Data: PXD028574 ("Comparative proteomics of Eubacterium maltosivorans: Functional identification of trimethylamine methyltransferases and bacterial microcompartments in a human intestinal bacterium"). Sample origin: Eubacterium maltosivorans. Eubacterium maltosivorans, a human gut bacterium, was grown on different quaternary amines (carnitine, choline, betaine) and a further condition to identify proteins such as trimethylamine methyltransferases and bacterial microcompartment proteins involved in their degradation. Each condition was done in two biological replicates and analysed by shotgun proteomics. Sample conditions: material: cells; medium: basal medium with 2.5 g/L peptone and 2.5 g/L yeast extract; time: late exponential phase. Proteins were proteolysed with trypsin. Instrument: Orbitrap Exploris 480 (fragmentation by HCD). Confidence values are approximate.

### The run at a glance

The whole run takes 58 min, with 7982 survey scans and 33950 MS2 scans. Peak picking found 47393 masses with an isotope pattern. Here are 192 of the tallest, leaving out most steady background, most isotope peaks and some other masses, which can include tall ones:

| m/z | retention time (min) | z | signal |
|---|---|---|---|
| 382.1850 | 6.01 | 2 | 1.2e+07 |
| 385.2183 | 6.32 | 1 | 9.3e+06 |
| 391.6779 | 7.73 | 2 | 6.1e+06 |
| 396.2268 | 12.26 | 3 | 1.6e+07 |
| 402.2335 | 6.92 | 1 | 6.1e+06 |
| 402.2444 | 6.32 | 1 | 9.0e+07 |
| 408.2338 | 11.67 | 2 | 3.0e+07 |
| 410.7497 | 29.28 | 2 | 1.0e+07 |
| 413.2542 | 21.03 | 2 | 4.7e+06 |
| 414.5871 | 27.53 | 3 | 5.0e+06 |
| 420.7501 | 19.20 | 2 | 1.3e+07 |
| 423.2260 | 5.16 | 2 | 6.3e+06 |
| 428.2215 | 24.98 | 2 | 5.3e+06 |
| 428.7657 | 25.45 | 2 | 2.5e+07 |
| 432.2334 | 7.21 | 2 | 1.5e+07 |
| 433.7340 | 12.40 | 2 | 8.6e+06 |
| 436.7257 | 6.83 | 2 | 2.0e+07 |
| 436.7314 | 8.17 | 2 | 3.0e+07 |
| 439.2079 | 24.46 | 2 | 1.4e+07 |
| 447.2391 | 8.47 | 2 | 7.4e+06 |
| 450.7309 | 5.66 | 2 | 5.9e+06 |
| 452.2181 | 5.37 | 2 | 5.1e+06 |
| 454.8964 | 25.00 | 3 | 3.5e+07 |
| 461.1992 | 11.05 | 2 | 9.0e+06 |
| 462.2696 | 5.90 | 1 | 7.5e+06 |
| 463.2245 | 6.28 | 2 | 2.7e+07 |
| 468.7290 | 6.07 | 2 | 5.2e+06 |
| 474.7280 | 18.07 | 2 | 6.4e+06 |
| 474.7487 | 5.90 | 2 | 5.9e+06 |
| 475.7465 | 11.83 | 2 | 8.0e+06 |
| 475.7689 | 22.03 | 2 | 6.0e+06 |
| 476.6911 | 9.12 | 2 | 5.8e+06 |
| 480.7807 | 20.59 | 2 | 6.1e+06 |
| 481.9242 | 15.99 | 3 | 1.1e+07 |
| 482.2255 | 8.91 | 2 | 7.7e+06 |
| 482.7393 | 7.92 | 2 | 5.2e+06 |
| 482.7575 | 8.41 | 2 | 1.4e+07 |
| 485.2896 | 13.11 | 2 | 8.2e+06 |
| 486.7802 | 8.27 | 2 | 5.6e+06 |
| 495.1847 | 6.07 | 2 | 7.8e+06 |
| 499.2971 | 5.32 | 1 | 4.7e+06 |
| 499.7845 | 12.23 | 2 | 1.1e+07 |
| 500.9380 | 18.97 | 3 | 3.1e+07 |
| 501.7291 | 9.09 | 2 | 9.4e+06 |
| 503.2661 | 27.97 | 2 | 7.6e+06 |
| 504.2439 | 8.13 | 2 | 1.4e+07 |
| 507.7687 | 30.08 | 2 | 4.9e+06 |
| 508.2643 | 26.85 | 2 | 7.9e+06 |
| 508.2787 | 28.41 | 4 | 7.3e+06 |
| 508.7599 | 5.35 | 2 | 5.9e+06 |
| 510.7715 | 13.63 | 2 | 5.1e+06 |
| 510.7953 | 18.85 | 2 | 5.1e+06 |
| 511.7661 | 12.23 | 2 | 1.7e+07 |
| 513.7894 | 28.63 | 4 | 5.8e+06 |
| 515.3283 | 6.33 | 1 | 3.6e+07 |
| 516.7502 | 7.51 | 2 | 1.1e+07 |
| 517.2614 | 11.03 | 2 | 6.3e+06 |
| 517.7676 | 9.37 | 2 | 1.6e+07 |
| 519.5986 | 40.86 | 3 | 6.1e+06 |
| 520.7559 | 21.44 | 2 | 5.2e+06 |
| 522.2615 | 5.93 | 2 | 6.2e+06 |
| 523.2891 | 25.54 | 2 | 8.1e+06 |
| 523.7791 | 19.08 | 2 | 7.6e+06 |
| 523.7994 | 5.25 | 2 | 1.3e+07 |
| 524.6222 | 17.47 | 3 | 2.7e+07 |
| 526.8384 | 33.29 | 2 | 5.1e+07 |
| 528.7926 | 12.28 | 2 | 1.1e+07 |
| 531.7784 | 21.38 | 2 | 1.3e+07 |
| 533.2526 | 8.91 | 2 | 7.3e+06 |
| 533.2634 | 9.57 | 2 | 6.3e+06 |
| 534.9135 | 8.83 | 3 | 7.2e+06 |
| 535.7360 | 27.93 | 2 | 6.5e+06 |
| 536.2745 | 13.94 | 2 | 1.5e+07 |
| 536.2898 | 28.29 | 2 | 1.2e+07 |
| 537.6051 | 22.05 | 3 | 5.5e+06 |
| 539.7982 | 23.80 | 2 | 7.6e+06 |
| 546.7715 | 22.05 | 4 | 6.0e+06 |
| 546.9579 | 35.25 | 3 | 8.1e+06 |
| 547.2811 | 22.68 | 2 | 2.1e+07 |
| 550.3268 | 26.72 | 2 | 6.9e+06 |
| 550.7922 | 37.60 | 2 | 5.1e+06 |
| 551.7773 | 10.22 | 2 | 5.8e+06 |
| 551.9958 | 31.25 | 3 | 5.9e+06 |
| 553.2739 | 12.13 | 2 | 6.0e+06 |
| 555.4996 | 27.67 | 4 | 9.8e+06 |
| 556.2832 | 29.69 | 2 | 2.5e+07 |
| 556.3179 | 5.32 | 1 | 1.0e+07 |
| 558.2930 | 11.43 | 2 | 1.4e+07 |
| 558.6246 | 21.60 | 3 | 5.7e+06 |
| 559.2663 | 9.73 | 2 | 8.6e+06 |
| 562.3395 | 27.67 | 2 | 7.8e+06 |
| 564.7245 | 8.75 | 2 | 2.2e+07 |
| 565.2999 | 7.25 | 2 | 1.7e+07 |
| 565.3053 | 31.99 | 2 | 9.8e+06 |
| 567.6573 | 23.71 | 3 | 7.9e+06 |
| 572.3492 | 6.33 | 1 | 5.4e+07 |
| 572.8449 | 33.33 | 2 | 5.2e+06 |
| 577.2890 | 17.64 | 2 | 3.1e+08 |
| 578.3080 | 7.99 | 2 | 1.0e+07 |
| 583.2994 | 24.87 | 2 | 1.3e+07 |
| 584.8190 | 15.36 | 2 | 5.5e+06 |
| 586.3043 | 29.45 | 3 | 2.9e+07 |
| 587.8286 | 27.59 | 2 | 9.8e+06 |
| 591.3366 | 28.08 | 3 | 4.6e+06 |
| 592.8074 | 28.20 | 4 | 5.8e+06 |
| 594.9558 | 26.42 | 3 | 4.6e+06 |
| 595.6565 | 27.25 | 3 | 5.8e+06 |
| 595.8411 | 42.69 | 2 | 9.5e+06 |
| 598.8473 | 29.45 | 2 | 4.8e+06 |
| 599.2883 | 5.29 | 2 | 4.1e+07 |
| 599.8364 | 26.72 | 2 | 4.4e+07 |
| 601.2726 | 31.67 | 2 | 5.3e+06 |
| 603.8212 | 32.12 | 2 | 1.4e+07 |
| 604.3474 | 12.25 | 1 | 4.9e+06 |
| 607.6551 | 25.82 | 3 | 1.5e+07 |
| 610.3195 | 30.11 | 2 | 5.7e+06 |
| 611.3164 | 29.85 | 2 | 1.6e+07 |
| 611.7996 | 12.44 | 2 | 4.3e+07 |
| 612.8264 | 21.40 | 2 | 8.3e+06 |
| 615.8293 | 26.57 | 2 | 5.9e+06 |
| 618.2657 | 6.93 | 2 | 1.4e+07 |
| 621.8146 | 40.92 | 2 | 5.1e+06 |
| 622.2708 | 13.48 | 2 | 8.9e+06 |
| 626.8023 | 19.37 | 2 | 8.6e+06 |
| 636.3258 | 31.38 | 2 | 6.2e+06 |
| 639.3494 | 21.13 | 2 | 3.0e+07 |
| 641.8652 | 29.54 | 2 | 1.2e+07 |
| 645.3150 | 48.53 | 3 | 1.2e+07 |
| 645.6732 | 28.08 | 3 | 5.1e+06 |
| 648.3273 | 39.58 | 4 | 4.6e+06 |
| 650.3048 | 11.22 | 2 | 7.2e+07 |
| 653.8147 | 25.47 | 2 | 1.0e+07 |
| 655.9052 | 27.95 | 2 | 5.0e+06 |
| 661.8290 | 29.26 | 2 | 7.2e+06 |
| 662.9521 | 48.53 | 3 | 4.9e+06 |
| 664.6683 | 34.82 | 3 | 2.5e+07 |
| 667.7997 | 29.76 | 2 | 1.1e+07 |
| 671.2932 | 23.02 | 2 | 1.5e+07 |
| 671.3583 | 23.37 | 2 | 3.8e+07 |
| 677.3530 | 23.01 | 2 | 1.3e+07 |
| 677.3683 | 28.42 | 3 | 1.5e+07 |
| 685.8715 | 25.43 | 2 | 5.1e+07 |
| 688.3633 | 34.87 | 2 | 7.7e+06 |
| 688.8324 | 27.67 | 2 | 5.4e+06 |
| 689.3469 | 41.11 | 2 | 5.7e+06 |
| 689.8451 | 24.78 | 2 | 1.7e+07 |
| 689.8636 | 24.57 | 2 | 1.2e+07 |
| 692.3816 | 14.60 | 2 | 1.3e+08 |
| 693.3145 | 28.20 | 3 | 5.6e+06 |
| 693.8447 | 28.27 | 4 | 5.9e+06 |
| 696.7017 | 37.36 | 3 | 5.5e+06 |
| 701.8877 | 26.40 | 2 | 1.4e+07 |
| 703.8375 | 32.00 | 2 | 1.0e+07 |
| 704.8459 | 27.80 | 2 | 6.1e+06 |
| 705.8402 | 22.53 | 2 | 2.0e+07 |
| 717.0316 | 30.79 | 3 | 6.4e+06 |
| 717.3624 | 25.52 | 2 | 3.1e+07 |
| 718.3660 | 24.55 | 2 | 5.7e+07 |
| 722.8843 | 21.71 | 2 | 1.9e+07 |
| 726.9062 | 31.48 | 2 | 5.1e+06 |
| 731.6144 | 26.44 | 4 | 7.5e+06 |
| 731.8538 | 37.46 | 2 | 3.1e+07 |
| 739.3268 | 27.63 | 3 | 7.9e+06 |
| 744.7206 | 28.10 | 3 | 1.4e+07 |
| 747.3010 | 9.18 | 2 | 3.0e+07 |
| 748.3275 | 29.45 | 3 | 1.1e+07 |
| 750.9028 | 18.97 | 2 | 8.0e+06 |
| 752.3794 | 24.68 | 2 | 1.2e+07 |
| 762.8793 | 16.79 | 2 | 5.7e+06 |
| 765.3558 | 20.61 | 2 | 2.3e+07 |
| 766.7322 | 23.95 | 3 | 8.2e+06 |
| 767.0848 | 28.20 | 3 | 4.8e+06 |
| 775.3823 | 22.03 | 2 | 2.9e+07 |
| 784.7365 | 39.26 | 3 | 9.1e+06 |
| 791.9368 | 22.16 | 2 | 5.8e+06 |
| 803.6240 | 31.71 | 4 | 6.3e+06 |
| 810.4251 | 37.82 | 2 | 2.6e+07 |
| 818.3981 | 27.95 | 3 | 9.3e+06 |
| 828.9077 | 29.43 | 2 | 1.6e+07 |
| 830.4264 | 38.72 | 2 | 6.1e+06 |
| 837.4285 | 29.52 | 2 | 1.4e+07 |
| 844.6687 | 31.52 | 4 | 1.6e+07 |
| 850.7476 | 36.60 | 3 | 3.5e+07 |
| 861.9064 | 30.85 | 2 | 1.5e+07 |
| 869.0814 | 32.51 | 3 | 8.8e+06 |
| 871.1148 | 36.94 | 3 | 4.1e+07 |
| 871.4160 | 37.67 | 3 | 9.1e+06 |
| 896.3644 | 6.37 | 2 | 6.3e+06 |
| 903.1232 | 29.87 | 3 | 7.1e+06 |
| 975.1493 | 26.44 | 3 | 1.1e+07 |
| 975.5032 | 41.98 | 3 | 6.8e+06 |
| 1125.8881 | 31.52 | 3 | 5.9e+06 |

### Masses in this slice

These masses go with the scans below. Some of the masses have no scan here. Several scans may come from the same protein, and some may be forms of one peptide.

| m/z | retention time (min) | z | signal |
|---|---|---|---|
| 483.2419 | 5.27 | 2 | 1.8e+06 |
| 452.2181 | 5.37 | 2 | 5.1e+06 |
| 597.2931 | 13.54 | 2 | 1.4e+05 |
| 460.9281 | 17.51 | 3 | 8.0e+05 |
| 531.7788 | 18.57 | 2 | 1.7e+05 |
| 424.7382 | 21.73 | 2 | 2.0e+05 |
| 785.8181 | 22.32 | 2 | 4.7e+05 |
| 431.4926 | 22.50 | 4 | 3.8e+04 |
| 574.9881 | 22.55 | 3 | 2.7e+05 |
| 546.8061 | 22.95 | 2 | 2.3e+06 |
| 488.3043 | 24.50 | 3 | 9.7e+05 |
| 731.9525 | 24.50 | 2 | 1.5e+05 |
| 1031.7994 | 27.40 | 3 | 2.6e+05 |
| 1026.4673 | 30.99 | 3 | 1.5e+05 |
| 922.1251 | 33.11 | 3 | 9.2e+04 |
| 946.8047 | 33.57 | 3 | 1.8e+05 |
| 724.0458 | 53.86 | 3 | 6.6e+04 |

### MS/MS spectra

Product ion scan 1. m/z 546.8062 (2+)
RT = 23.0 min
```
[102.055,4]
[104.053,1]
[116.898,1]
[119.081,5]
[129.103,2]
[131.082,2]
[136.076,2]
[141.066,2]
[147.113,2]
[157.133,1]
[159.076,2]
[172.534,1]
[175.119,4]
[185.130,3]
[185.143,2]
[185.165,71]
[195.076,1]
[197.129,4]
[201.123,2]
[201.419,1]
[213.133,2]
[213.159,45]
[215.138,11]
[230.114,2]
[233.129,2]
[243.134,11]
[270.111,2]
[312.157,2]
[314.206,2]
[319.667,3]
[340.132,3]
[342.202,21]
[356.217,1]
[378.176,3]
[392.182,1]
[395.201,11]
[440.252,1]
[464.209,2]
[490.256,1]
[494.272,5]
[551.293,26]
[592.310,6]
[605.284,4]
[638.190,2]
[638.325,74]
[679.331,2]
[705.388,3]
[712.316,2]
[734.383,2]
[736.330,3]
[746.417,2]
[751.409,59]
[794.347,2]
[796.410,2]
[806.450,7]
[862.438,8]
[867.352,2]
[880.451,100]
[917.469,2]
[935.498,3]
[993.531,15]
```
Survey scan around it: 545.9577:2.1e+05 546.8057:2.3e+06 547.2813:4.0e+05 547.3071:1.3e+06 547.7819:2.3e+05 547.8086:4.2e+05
Match: VLEISGVGYR, probability 0.99
Marked peaks: {"y1": 175.119, "y3": 395.201, "y4": 494.272, "y5": 551.293, "y6": 638.325, "y6^2": 319.667, "y7": 751.409, "y8": 880.451, "y9": 993.531, "b2": 213.159, "b3": 342.202, "y3-NH3": 378.176, "y7-NH3": 734.383, "y8-H2O": 862.438, "a2": 185.165, "a3": 314.206, "int(IS)": 201.123, "int(LE-CO)": 215.138, "int(LE)": 243.134, "int(LEI)": 356.217, "imm E": 102.055, "imm Y": 136.076}

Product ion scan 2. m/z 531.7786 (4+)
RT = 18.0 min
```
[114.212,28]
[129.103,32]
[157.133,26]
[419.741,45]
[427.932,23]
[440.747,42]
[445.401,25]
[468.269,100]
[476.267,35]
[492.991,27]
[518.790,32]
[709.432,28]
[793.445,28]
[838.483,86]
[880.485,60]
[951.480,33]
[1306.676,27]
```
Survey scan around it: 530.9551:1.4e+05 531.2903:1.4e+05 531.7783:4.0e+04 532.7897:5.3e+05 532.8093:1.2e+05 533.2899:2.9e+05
Match: ATM(+15.99)QNLNDRLASYLDKVR, probability 0.60
Marked peaks: {"y6": 793.445, "y7": 880.485, "y7^2": 440.747, "y8^2": 476.267}

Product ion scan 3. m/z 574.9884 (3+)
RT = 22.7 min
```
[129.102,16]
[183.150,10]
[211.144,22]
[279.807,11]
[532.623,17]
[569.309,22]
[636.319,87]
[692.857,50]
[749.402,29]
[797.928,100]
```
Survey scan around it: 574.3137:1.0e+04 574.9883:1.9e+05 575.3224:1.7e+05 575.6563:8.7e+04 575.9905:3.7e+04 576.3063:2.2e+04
Match: KPILPSAEEIEANRR, probability 0.90
Marked peaks: {"y11^2": 636.319, "y12^2": 692.857, "y13^2": 749.402, "y14^2": 797.928, "prec-NH3^3": 569.309, "int(PI-CO)": 183.150, "int(PI)": 211.144}

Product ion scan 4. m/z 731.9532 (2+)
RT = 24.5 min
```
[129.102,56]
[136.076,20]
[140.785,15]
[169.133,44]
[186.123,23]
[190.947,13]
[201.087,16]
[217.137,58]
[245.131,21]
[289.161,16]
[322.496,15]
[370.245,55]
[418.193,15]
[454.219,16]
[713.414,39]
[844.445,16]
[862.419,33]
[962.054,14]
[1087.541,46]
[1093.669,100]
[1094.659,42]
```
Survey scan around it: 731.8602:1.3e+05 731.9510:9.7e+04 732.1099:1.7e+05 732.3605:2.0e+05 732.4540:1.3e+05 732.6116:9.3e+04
Match: IGKAPVAIPAGVEIK, probability 0.60
Marked peaks: {"y7": 713.414, "y11": 1093.669, "b4": 370.245, "y1-H2O": 129.102}

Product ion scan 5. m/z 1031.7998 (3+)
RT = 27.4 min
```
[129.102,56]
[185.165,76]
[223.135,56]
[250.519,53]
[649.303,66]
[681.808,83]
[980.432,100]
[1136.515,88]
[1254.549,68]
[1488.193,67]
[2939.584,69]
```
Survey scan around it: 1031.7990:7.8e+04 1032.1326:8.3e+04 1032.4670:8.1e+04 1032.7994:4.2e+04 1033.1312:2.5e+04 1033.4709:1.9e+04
Match: LVM(+15.99)NLGYSHPVEMEDPEGVETVCDGQTK, probability 0.30; or LVMNLGYSHPVEM(+15.99)EDPEGVETVCDGQTK, probability 0.25
These differ only in where the modification sits.
Marked peaks (best match): {"y9": 980.432, "y11": 1136.515, "y13^2": 681.808, "y1-H2O": 129.102, "a2": 185.165}

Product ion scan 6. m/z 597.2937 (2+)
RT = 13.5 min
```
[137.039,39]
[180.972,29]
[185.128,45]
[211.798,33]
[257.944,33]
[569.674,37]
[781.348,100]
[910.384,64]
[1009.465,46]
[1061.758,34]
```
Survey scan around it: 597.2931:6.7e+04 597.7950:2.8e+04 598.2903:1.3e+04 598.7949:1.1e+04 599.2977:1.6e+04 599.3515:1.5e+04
Match: LAVEYEDAQR, probability 0.90
Marked peaks: {"y6": 781.348, "y7": 910.384, "y8": 1009.465, "b2": 185.128}

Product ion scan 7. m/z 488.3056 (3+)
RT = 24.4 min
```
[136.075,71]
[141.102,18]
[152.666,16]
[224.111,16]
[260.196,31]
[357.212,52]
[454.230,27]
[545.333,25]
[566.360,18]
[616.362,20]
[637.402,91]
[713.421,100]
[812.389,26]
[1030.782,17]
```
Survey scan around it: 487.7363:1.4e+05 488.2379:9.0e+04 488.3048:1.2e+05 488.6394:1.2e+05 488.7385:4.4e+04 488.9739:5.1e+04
Match: IGKAPVAIPAGVEIK, probability 0.90
Marked peaks: {"y2": 260.196, "y5": 545.333, "y6": 616.362, "y7": 713.421, "y7^2": 357.212, "b6": 566.360, "b7": 637.402, "b3-H2O^2": 141.102, "int(PAGVE)": 454.230}

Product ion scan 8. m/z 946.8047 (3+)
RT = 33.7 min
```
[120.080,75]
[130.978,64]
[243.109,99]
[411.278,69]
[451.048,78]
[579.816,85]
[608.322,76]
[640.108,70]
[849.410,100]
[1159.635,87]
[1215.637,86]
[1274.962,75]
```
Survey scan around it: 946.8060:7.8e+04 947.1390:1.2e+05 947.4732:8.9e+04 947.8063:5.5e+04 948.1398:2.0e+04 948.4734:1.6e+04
Match: GNAIGMSSVVTTETFQGPVIETQC(+71.04)IGK, probability 0.35
Marked peaks: {"y7": 849.410, "y10^2": 579.816, "y11": 1215.637, "y11^2": 608.322, "b3": 243.109, "imm F": 120.080}

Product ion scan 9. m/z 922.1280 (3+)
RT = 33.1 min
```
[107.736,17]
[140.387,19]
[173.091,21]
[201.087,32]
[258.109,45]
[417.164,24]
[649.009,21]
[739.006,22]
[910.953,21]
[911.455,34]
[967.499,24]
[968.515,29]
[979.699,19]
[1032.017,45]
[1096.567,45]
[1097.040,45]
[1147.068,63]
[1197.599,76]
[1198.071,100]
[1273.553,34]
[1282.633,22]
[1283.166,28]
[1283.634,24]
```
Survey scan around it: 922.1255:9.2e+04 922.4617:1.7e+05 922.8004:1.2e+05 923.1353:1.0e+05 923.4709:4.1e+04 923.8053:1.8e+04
Match: AEGLTTEELEEQQSLRAEYLEAVR, probability 0.90
Marked peaks: {"y15^2": 910.953, "y16^2": 967.499, "y17^2": 1032.017, "y18^2": 1096.567, "y19^2": 1147.068, "y20^2": 1197.599, "y22^2": 1282.633, "b2": 201.087, "b3": 258.109, "a2": 173.091, "y15^2 13C": 911.455}

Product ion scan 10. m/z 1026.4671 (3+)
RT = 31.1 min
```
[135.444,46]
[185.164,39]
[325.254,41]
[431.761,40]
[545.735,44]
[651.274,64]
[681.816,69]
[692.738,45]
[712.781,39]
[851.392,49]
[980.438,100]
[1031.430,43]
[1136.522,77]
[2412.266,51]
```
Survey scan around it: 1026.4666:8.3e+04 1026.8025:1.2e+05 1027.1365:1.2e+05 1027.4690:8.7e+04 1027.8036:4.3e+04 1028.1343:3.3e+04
Match: LVMNLGYSHPVEMEDPEGVETVCDGQTK, probability 0.60
Marked peaks: {"y6": 651.274, "y8": 851.392, "y9": 980.438, "y11": 1136.522, "y13^2": 681.816, "a2": 185.164}

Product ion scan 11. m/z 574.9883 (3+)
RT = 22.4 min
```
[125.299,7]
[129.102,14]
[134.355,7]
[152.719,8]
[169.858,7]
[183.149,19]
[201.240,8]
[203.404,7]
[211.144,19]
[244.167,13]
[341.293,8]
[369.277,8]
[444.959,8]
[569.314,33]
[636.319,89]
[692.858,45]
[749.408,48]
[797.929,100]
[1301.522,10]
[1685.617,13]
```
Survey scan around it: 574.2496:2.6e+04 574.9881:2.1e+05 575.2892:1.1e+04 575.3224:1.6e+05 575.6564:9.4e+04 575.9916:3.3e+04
The same precursor as scan 3 and at about the same time. Recurring here: that scan's y11^2, y12^2, y13^2 and y14^2.
Match: KPILPSAEEIEANRR, probability 0.90
Marked peaks: {"y11^2": 636.319, "y12^2": 692.858, "y13^2": 749.408, "y14^2": 797.929, "prec-NH3^3": 569.314, "int(PI-CO)": 183.149, "int(PI)": 211.144}

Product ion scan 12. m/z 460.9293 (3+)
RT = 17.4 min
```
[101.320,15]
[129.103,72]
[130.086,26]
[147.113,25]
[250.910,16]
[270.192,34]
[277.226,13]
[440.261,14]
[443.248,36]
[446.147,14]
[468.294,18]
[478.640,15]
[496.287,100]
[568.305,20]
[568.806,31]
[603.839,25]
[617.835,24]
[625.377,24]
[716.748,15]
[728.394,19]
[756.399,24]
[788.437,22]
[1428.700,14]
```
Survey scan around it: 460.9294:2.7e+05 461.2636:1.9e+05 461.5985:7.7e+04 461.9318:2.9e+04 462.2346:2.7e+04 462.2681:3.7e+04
Match: RLPEPYKGHGVK, probability 0.99
Marked peaks: {"y1": 147.113, "y4": 440.261, "y6": 625.377, "y7": 788.437, "y8^2": 443.248, "b2": 270.192, "b4": 496.287, "b6": 756.399, "b10^2": 568.305, "b11^2": 617.835, "y1-H2O": 129.103, "y1-NH3": 130.086, "y11-H2O^2": 603.839, "a4": 468.294}

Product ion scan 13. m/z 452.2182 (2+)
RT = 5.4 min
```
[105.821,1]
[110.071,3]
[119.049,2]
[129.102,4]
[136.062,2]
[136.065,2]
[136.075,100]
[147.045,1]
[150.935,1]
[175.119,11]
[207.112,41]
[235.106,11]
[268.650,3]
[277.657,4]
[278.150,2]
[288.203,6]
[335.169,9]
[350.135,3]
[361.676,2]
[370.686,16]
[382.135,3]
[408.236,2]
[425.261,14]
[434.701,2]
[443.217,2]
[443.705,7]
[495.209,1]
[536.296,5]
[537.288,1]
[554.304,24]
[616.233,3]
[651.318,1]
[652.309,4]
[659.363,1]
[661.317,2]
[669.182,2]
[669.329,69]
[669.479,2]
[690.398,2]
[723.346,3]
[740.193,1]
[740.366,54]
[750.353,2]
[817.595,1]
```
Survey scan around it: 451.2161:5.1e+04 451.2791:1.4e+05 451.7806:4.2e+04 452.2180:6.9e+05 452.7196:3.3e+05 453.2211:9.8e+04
Match: YADEHIR, probability 0.99
Marked peaks: {"y1": 175.119, "y2": 288.203, "y3": 425.261, "y4": 554.304, "y4^2": 277.657, "y5": 669.329, "y5^2": 335.169, "y6": 740.366, "y6^2": 370.686, "b2": 235.106, "b3": 350.135, "b5": 616.233, "y3-NH3": 408.236, "y4-H2O": 536.296, "y4-H2O^2": 268.650, "y5-H2O": 651.318, "y5-NH3": 652.309, "y6-NH3": 723.346, "y6-H2O^2": 361.676, "a2": 207.112, "prec-H2O^2": 443.217, "prec-NH3^2": 443.705, "int(DEH)": 382.135, "imm H": 110.071, "imm Y": 136.075}

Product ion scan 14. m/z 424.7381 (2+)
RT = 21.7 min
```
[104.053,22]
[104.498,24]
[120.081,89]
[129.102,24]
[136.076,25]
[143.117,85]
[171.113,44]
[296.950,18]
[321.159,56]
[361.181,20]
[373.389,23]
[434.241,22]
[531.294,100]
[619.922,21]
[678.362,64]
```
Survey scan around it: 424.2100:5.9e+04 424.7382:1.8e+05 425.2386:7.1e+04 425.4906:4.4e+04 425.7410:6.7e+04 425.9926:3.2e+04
Match: AVFPLC(+71.04)K, probability 0.75
Marked peaks: {"y2": 321.159, "y3": 434.241, "y4": 531.294, "y5": 678.362, "b2": 171.113, "y1-H2O": 129.102, "a2": 143.117, "imm F": 120.081}

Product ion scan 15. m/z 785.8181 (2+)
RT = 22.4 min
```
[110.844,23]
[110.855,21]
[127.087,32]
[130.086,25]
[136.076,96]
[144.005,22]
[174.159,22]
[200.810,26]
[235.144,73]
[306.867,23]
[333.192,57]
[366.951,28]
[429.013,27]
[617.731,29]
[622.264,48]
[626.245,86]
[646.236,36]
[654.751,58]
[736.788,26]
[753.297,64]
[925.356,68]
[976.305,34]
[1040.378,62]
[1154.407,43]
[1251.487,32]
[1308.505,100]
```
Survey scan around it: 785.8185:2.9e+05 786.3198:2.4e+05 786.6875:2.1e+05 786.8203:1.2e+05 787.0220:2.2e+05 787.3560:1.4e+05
Match: VYGPNDGDMC(+71.04)DWK, probability 0.75
Marked peaks: {"y2": 333.192, "y4": 622.264, "y5": 753.297, "y7": 925.356, "y8": 1040.378, "y9": 1154.407, "y10": 1251.487, "y10^2": 626.245, "y11": 1308.505, "y11^2": 654.751, "y1-NH3": 130.086, "y10-NH3^2": 617.731, "y11-NH3^2": 646.236, "a2": 235.144, "imm Y": 136.076}

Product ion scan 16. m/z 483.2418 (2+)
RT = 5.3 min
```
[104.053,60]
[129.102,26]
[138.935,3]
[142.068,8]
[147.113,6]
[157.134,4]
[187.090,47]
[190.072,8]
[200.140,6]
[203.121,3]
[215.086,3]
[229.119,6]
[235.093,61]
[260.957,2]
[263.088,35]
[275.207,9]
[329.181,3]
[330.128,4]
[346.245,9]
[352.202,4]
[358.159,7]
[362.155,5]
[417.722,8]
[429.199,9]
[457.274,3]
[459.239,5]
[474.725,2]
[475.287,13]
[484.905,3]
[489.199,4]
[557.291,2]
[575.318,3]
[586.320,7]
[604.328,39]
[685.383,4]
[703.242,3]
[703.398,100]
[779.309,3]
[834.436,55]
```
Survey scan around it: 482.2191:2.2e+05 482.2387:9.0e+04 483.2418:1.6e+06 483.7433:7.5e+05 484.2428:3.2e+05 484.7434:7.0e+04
Match: MMVEEAKK, probability 0.99
Marked peaks: {"y1": 147.113, "y2": 275.207, "y3": 346.245, "y4": 475.287, "y5": 604.328, "y6": 703.398, "y6^2": 352.202, "y7": 834.436, "y7^2": 417.722, "b2": 263.088, "b3": 362.155, "y1-H2O": 129.102, "y4-H2O": 457.274, "y5-H2O": 586.320, "y6-H2O": 685.383, "a2": 235.093, "prec-NH3^2": 474.725, "int(AK)": 200.140, "int(VE)": 229.119, "int(EAK)": 329.181, "int(EEA)": 330.128, "int(VEE)": 358.159, "int(VEEA)": 429.199, "int(MVEE)": 489.199, "imm M": 104.053}

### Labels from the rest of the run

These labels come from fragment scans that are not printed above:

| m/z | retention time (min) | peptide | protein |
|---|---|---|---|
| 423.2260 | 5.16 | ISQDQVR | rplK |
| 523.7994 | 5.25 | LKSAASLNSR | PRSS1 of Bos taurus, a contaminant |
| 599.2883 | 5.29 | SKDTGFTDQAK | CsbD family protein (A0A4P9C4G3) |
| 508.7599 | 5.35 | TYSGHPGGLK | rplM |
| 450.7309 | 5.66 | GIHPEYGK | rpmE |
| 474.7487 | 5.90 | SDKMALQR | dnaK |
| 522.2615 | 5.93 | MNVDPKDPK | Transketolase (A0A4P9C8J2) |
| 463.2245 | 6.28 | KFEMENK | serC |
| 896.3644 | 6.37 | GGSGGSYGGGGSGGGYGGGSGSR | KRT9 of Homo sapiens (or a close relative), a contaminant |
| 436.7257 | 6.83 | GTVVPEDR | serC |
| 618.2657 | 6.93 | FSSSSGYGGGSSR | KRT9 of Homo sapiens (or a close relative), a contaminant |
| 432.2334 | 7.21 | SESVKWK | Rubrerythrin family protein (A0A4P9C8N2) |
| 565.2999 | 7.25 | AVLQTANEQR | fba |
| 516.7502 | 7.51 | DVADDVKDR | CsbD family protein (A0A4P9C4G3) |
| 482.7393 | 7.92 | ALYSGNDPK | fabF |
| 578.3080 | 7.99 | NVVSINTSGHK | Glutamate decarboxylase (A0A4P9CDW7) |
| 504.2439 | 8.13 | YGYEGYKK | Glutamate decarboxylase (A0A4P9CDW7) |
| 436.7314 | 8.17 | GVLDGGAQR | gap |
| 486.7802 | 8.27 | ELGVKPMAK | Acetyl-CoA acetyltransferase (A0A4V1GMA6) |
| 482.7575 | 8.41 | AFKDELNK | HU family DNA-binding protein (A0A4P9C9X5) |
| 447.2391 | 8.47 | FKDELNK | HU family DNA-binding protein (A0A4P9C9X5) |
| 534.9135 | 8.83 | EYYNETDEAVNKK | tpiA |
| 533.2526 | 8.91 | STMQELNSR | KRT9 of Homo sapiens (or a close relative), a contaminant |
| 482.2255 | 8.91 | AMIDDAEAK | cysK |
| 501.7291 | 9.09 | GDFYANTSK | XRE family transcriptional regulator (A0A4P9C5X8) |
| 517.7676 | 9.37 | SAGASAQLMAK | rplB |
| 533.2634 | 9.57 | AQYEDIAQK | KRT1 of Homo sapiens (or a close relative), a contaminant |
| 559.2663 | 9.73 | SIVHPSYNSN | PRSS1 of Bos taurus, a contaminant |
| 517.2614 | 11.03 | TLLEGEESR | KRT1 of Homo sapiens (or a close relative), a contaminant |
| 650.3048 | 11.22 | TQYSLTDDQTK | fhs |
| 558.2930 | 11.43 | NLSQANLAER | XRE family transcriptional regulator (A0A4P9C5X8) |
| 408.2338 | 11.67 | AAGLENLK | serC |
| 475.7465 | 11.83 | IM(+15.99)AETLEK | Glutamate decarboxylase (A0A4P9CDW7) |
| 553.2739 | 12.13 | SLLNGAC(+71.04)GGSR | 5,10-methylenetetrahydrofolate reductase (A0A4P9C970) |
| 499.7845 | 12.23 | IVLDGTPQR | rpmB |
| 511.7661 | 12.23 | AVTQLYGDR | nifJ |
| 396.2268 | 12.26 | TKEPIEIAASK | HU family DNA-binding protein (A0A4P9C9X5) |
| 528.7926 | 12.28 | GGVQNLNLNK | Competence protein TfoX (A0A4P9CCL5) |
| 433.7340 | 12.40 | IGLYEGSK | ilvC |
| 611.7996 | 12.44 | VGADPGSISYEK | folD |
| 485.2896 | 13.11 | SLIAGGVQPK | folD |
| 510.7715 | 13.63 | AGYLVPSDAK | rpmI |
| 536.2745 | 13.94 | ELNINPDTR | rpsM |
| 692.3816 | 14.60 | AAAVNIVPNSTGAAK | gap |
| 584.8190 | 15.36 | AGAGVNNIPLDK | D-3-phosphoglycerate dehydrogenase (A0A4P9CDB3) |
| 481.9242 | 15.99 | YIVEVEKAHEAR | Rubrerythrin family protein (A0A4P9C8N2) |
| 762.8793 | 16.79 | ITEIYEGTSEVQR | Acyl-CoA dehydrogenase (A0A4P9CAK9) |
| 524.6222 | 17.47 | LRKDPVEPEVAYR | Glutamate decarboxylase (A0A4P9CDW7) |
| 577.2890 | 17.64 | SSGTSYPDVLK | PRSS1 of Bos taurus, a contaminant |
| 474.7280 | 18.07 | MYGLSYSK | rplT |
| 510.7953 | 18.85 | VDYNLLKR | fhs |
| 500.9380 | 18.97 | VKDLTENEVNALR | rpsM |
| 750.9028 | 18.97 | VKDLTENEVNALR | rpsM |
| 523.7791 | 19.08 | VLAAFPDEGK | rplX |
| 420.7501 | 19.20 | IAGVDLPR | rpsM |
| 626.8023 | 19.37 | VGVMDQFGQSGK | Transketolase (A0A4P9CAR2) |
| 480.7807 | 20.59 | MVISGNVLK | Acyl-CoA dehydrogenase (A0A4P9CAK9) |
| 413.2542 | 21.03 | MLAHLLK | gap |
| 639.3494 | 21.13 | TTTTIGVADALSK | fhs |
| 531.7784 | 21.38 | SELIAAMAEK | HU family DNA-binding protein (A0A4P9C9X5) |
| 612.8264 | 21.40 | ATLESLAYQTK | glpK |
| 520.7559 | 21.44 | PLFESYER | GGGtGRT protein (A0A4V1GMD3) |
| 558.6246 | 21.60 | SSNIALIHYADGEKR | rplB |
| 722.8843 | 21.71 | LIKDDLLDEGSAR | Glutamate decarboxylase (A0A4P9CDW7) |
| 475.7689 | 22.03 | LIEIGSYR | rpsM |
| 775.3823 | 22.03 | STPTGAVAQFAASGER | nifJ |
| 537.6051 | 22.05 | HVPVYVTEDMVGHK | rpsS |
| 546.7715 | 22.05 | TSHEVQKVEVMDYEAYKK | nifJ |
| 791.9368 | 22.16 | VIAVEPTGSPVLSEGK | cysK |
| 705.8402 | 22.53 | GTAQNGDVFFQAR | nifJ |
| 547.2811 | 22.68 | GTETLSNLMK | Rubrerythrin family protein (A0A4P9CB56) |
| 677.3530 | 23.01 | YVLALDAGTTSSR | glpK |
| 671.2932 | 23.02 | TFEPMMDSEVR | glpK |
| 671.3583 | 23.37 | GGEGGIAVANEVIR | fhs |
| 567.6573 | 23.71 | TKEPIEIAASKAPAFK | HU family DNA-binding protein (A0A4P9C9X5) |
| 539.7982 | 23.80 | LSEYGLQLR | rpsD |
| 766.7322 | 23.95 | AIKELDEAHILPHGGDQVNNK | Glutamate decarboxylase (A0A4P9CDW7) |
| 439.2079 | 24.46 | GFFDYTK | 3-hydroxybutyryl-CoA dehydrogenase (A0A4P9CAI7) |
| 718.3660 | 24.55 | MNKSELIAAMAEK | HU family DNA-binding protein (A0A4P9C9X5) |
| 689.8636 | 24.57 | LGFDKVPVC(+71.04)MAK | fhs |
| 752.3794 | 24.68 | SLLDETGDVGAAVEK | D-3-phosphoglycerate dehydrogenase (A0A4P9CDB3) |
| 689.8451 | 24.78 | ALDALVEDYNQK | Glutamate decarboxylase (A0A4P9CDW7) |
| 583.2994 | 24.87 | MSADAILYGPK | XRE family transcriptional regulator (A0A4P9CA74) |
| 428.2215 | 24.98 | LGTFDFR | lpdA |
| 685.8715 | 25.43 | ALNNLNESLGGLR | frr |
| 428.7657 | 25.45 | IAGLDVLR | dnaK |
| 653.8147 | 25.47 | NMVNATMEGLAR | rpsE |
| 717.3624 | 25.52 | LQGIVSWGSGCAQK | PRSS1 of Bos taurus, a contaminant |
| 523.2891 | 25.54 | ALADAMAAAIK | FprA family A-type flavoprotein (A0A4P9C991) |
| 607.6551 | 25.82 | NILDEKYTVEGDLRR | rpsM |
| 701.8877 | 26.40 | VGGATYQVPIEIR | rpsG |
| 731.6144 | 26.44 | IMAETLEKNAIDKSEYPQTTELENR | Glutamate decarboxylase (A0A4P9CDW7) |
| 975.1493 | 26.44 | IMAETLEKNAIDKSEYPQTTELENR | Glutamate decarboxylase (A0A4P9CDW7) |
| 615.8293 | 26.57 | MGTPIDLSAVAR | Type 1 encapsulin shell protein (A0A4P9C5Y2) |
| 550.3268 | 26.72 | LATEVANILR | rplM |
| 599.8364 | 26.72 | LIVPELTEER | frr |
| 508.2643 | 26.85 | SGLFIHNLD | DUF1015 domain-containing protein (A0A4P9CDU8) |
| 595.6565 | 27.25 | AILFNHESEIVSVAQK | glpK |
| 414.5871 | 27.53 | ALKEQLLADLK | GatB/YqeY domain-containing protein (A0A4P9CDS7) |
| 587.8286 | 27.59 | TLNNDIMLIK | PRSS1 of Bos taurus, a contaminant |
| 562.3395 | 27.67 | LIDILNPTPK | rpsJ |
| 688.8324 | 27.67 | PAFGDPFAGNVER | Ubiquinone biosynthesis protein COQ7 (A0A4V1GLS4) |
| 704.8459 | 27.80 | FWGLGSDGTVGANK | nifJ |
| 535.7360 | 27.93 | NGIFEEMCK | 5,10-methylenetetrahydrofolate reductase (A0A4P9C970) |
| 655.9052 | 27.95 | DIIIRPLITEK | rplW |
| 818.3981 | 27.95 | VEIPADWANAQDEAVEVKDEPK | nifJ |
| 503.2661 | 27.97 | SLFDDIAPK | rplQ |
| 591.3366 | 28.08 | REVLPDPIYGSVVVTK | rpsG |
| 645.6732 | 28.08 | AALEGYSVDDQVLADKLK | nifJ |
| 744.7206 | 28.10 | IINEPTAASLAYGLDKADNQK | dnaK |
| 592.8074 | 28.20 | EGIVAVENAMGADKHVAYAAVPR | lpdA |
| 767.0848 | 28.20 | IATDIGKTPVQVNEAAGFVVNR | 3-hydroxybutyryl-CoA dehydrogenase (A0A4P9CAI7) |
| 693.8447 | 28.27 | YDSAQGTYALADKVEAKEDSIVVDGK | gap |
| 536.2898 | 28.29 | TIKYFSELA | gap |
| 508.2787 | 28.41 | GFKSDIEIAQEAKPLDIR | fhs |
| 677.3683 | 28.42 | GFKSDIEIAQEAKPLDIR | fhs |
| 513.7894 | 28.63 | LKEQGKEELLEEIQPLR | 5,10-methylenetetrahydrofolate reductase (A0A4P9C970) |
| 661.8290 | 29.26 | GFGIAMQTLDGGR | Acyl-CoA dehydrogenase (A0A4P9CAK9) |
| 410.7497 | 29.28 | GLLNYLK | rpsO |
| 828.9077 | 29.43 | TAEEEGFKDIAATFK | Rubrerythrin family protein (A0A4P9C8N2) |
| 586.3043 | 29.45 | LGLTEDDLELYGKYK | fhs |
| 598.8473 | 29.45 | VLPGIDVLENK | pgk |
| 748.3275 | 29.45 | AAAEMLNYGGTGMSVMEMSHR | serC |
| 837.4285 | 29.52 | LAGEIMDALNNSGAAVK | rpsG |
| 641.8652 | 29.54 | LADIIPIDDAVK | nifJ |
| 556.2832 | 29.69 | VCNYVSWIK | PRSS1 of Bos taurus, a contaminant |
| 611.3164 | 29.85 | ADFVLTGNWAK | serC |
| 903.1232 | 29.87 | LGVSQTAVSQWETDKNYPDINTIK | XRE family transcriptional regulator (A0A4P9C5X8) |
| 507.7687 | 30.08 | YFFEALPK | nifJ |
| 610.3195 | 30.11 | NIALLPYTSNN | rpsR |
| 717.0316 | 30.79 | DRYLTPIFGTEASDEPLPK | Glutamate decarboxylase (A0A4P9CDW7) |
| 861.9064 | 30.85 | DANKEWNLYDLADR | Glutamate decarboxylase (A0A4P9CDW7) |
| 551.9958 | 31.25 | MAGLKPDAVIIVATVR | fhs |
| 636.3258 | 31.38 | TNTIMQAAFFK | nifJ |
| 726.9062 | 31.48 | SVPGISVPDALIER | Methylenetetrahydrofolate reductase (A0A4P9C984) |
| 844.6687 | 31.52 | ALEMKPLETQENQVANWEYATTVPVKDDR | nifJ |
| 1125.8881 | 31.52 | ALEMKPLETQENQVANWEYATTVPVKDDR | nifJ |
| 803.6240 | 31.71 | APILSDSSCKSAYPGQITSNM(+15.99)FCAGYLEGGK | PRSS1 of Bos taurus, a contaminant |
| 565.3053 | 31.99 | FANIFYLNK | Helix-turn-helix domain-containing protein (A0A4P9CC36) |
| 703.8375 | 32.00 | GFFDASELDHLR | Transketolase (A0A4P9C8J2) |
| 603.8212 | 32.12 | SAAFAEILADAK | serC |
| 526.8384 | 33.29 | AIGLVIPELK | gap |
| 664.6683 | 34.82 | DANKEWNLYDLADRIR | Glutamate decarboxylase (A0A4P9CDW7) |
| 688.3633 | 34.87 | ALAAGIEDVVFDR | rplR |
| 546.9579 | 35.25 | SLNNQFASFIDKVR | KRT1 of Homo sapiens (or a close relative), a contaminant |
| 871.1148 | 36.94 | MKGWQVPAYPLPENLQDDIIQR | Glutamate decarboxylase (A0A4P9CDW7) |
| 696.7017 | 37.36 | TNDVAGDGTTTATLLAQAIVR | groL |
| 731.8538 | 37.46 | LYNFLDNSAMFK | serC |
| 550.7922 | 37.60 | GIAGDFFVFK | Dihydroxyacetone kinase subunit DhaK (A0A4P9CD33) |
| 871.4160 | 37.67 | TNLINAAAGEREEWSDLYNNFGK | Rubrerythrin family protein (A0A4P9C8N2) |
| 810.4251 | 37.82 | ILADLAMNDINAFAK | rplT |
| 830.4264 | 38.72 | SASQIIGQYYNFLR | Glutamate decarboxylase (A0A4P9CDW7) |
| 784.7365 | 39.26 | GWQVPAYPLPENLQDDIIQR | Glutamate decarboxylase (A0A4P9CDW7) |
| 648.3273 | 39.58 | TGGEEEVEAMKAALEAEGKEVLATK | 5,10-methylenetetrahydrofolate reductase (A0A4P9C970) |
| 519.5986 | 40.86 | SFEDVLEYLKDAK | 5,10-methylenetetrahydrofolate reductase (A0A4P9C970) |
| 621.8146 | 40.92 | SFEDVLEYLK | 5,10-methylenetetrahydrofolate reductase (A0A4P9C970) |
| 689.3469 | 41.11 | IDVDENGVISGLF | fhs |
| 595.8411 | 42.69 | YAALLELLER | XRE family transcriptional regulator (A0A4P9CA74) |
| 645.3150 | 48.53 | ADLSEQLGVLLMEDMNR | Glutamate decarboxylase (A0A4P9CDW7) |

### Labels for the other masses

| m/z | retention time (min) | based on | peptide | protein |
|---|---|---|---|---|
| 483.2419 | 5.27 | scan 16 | MMVEEAKK | Methyltetrahydrofolate cobalamin methyltransferase (A0A4P9C8U9) |
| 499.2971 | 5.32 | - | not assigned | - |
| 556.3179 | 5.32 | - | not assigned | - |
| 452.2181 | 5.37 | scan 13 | YADEHIR | rplF |
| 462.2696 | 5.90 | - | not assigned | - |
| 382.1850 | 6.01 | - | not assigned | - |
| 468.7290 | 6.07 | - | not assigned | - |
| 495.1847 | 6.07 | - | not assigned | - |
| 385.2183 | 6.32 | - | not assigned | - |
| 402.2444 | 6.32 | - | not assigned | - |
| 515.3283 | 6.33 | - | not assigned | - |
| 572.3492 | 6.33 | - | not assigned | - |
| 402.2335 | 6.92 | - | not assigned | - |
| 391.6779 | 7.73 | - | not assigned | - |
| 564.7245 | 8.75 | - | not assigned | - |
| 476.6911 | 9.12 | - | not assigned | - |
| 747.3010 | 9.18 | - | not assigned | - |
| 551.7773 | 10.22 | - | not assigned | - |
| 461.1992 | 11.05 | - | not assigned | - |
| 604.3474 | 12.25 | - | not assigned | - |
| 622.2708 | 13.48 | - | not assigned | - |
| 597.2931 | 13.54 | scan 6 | LAVEYEDAQR | UPF0291 protein CPZ25_005440 (A0A4P9C5Z3) |
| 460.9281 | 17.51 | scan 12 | RLPEPYKGHGVK | rplF |
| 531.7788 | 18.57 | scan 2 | ATM(+15.99)QNLNDRLASYLDKVR (uncertain) | KRT17 of Homo sapiens (or a close relative), a contaminant, if the peptide is right |
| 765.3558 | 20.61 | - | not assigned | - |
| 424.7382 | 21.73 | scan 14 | AVFPLC(+71.04)K (uncertain) | Methyltetrahydrofolate cobalamin methyltransferase (A0A4P9C8U9), if the peptide is right |
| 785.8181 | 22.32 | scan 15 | VYGPNDGDMC(+71.04)DWK (uncertain) | Dihydrodipicolinate reductase (A0A4P9C3A1), if the peptide is right |
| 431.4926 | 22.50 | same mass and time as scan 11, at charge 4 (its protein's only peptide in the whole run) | KPILPSAEEIEANRR | rsmH (rests on one peptide) |
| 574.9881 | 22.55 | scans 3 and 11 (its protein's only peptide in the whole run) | KPILPSAEEIEANRR | rsmH (rests on one peptide) |
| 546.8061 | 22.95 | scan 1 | VLEISGVGYR | rplF |
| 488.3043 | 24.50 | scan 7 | IGKAPVAIPAGVEIK | rplF |
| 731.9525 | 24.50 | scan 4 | IGKAPVAIPAGVEIK (uncertain) | rplF, if the peptide is right |
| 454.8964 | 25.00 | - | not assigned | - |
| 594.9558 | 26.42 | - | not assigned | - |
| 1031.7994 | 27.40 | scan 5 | LVM(+15.99)NLGYSHPVEMEDPEGVETVCDGQTK (only a guess) | rplF, if the peptide is right |
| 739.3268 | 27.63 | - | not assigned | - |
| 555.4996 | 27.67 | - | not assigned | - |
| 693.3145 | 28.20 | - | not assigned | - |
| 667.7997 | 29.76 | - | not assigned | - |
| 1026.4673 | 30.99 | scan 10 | LVMNLGYSHPVEMEDPEGVETVCDGQTK (uncertain) | rplF, if the peptide is right |
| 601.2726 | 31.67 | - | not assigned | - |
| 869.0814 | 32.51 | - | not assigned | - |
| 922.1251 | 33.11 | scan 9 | AEGLTTEELEEQQSLRAEYLEAVR | UPF0291 protein CPZ25_005440 (A0A4P9C5Z3) |
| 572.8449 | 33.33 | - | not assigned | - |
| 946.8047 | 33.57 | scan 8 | GNAIGMSSVVTTETFQGPVIETQC(+71.04)IGK (only a guess) | Dihydrodipicolinate reductase (A0A4P9C3A1), if the peptide is right |
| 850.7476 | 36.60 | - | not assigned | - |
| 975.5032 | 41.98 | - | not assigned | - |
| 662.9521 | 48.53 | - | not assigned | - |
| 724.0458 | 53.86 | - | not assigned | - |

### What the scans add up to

- Scans 1, 7, 12 and 13: 4 peptides of Large ribosomal subunit protein uL6 (rplF, A0A4P9C8I4). These scans cover residues 4-18, 86-95 and 152-170 of its 177 residues. Scans 4, 5 and 10 may belong here too.
- Scans 6 and 9: 2 peptides of UPF0291 protein CPZ25_005440 (CPZ25_005440, A0A4P9C5Z3). These scans cover residues 19-42 and 78-87 of its 297 residues.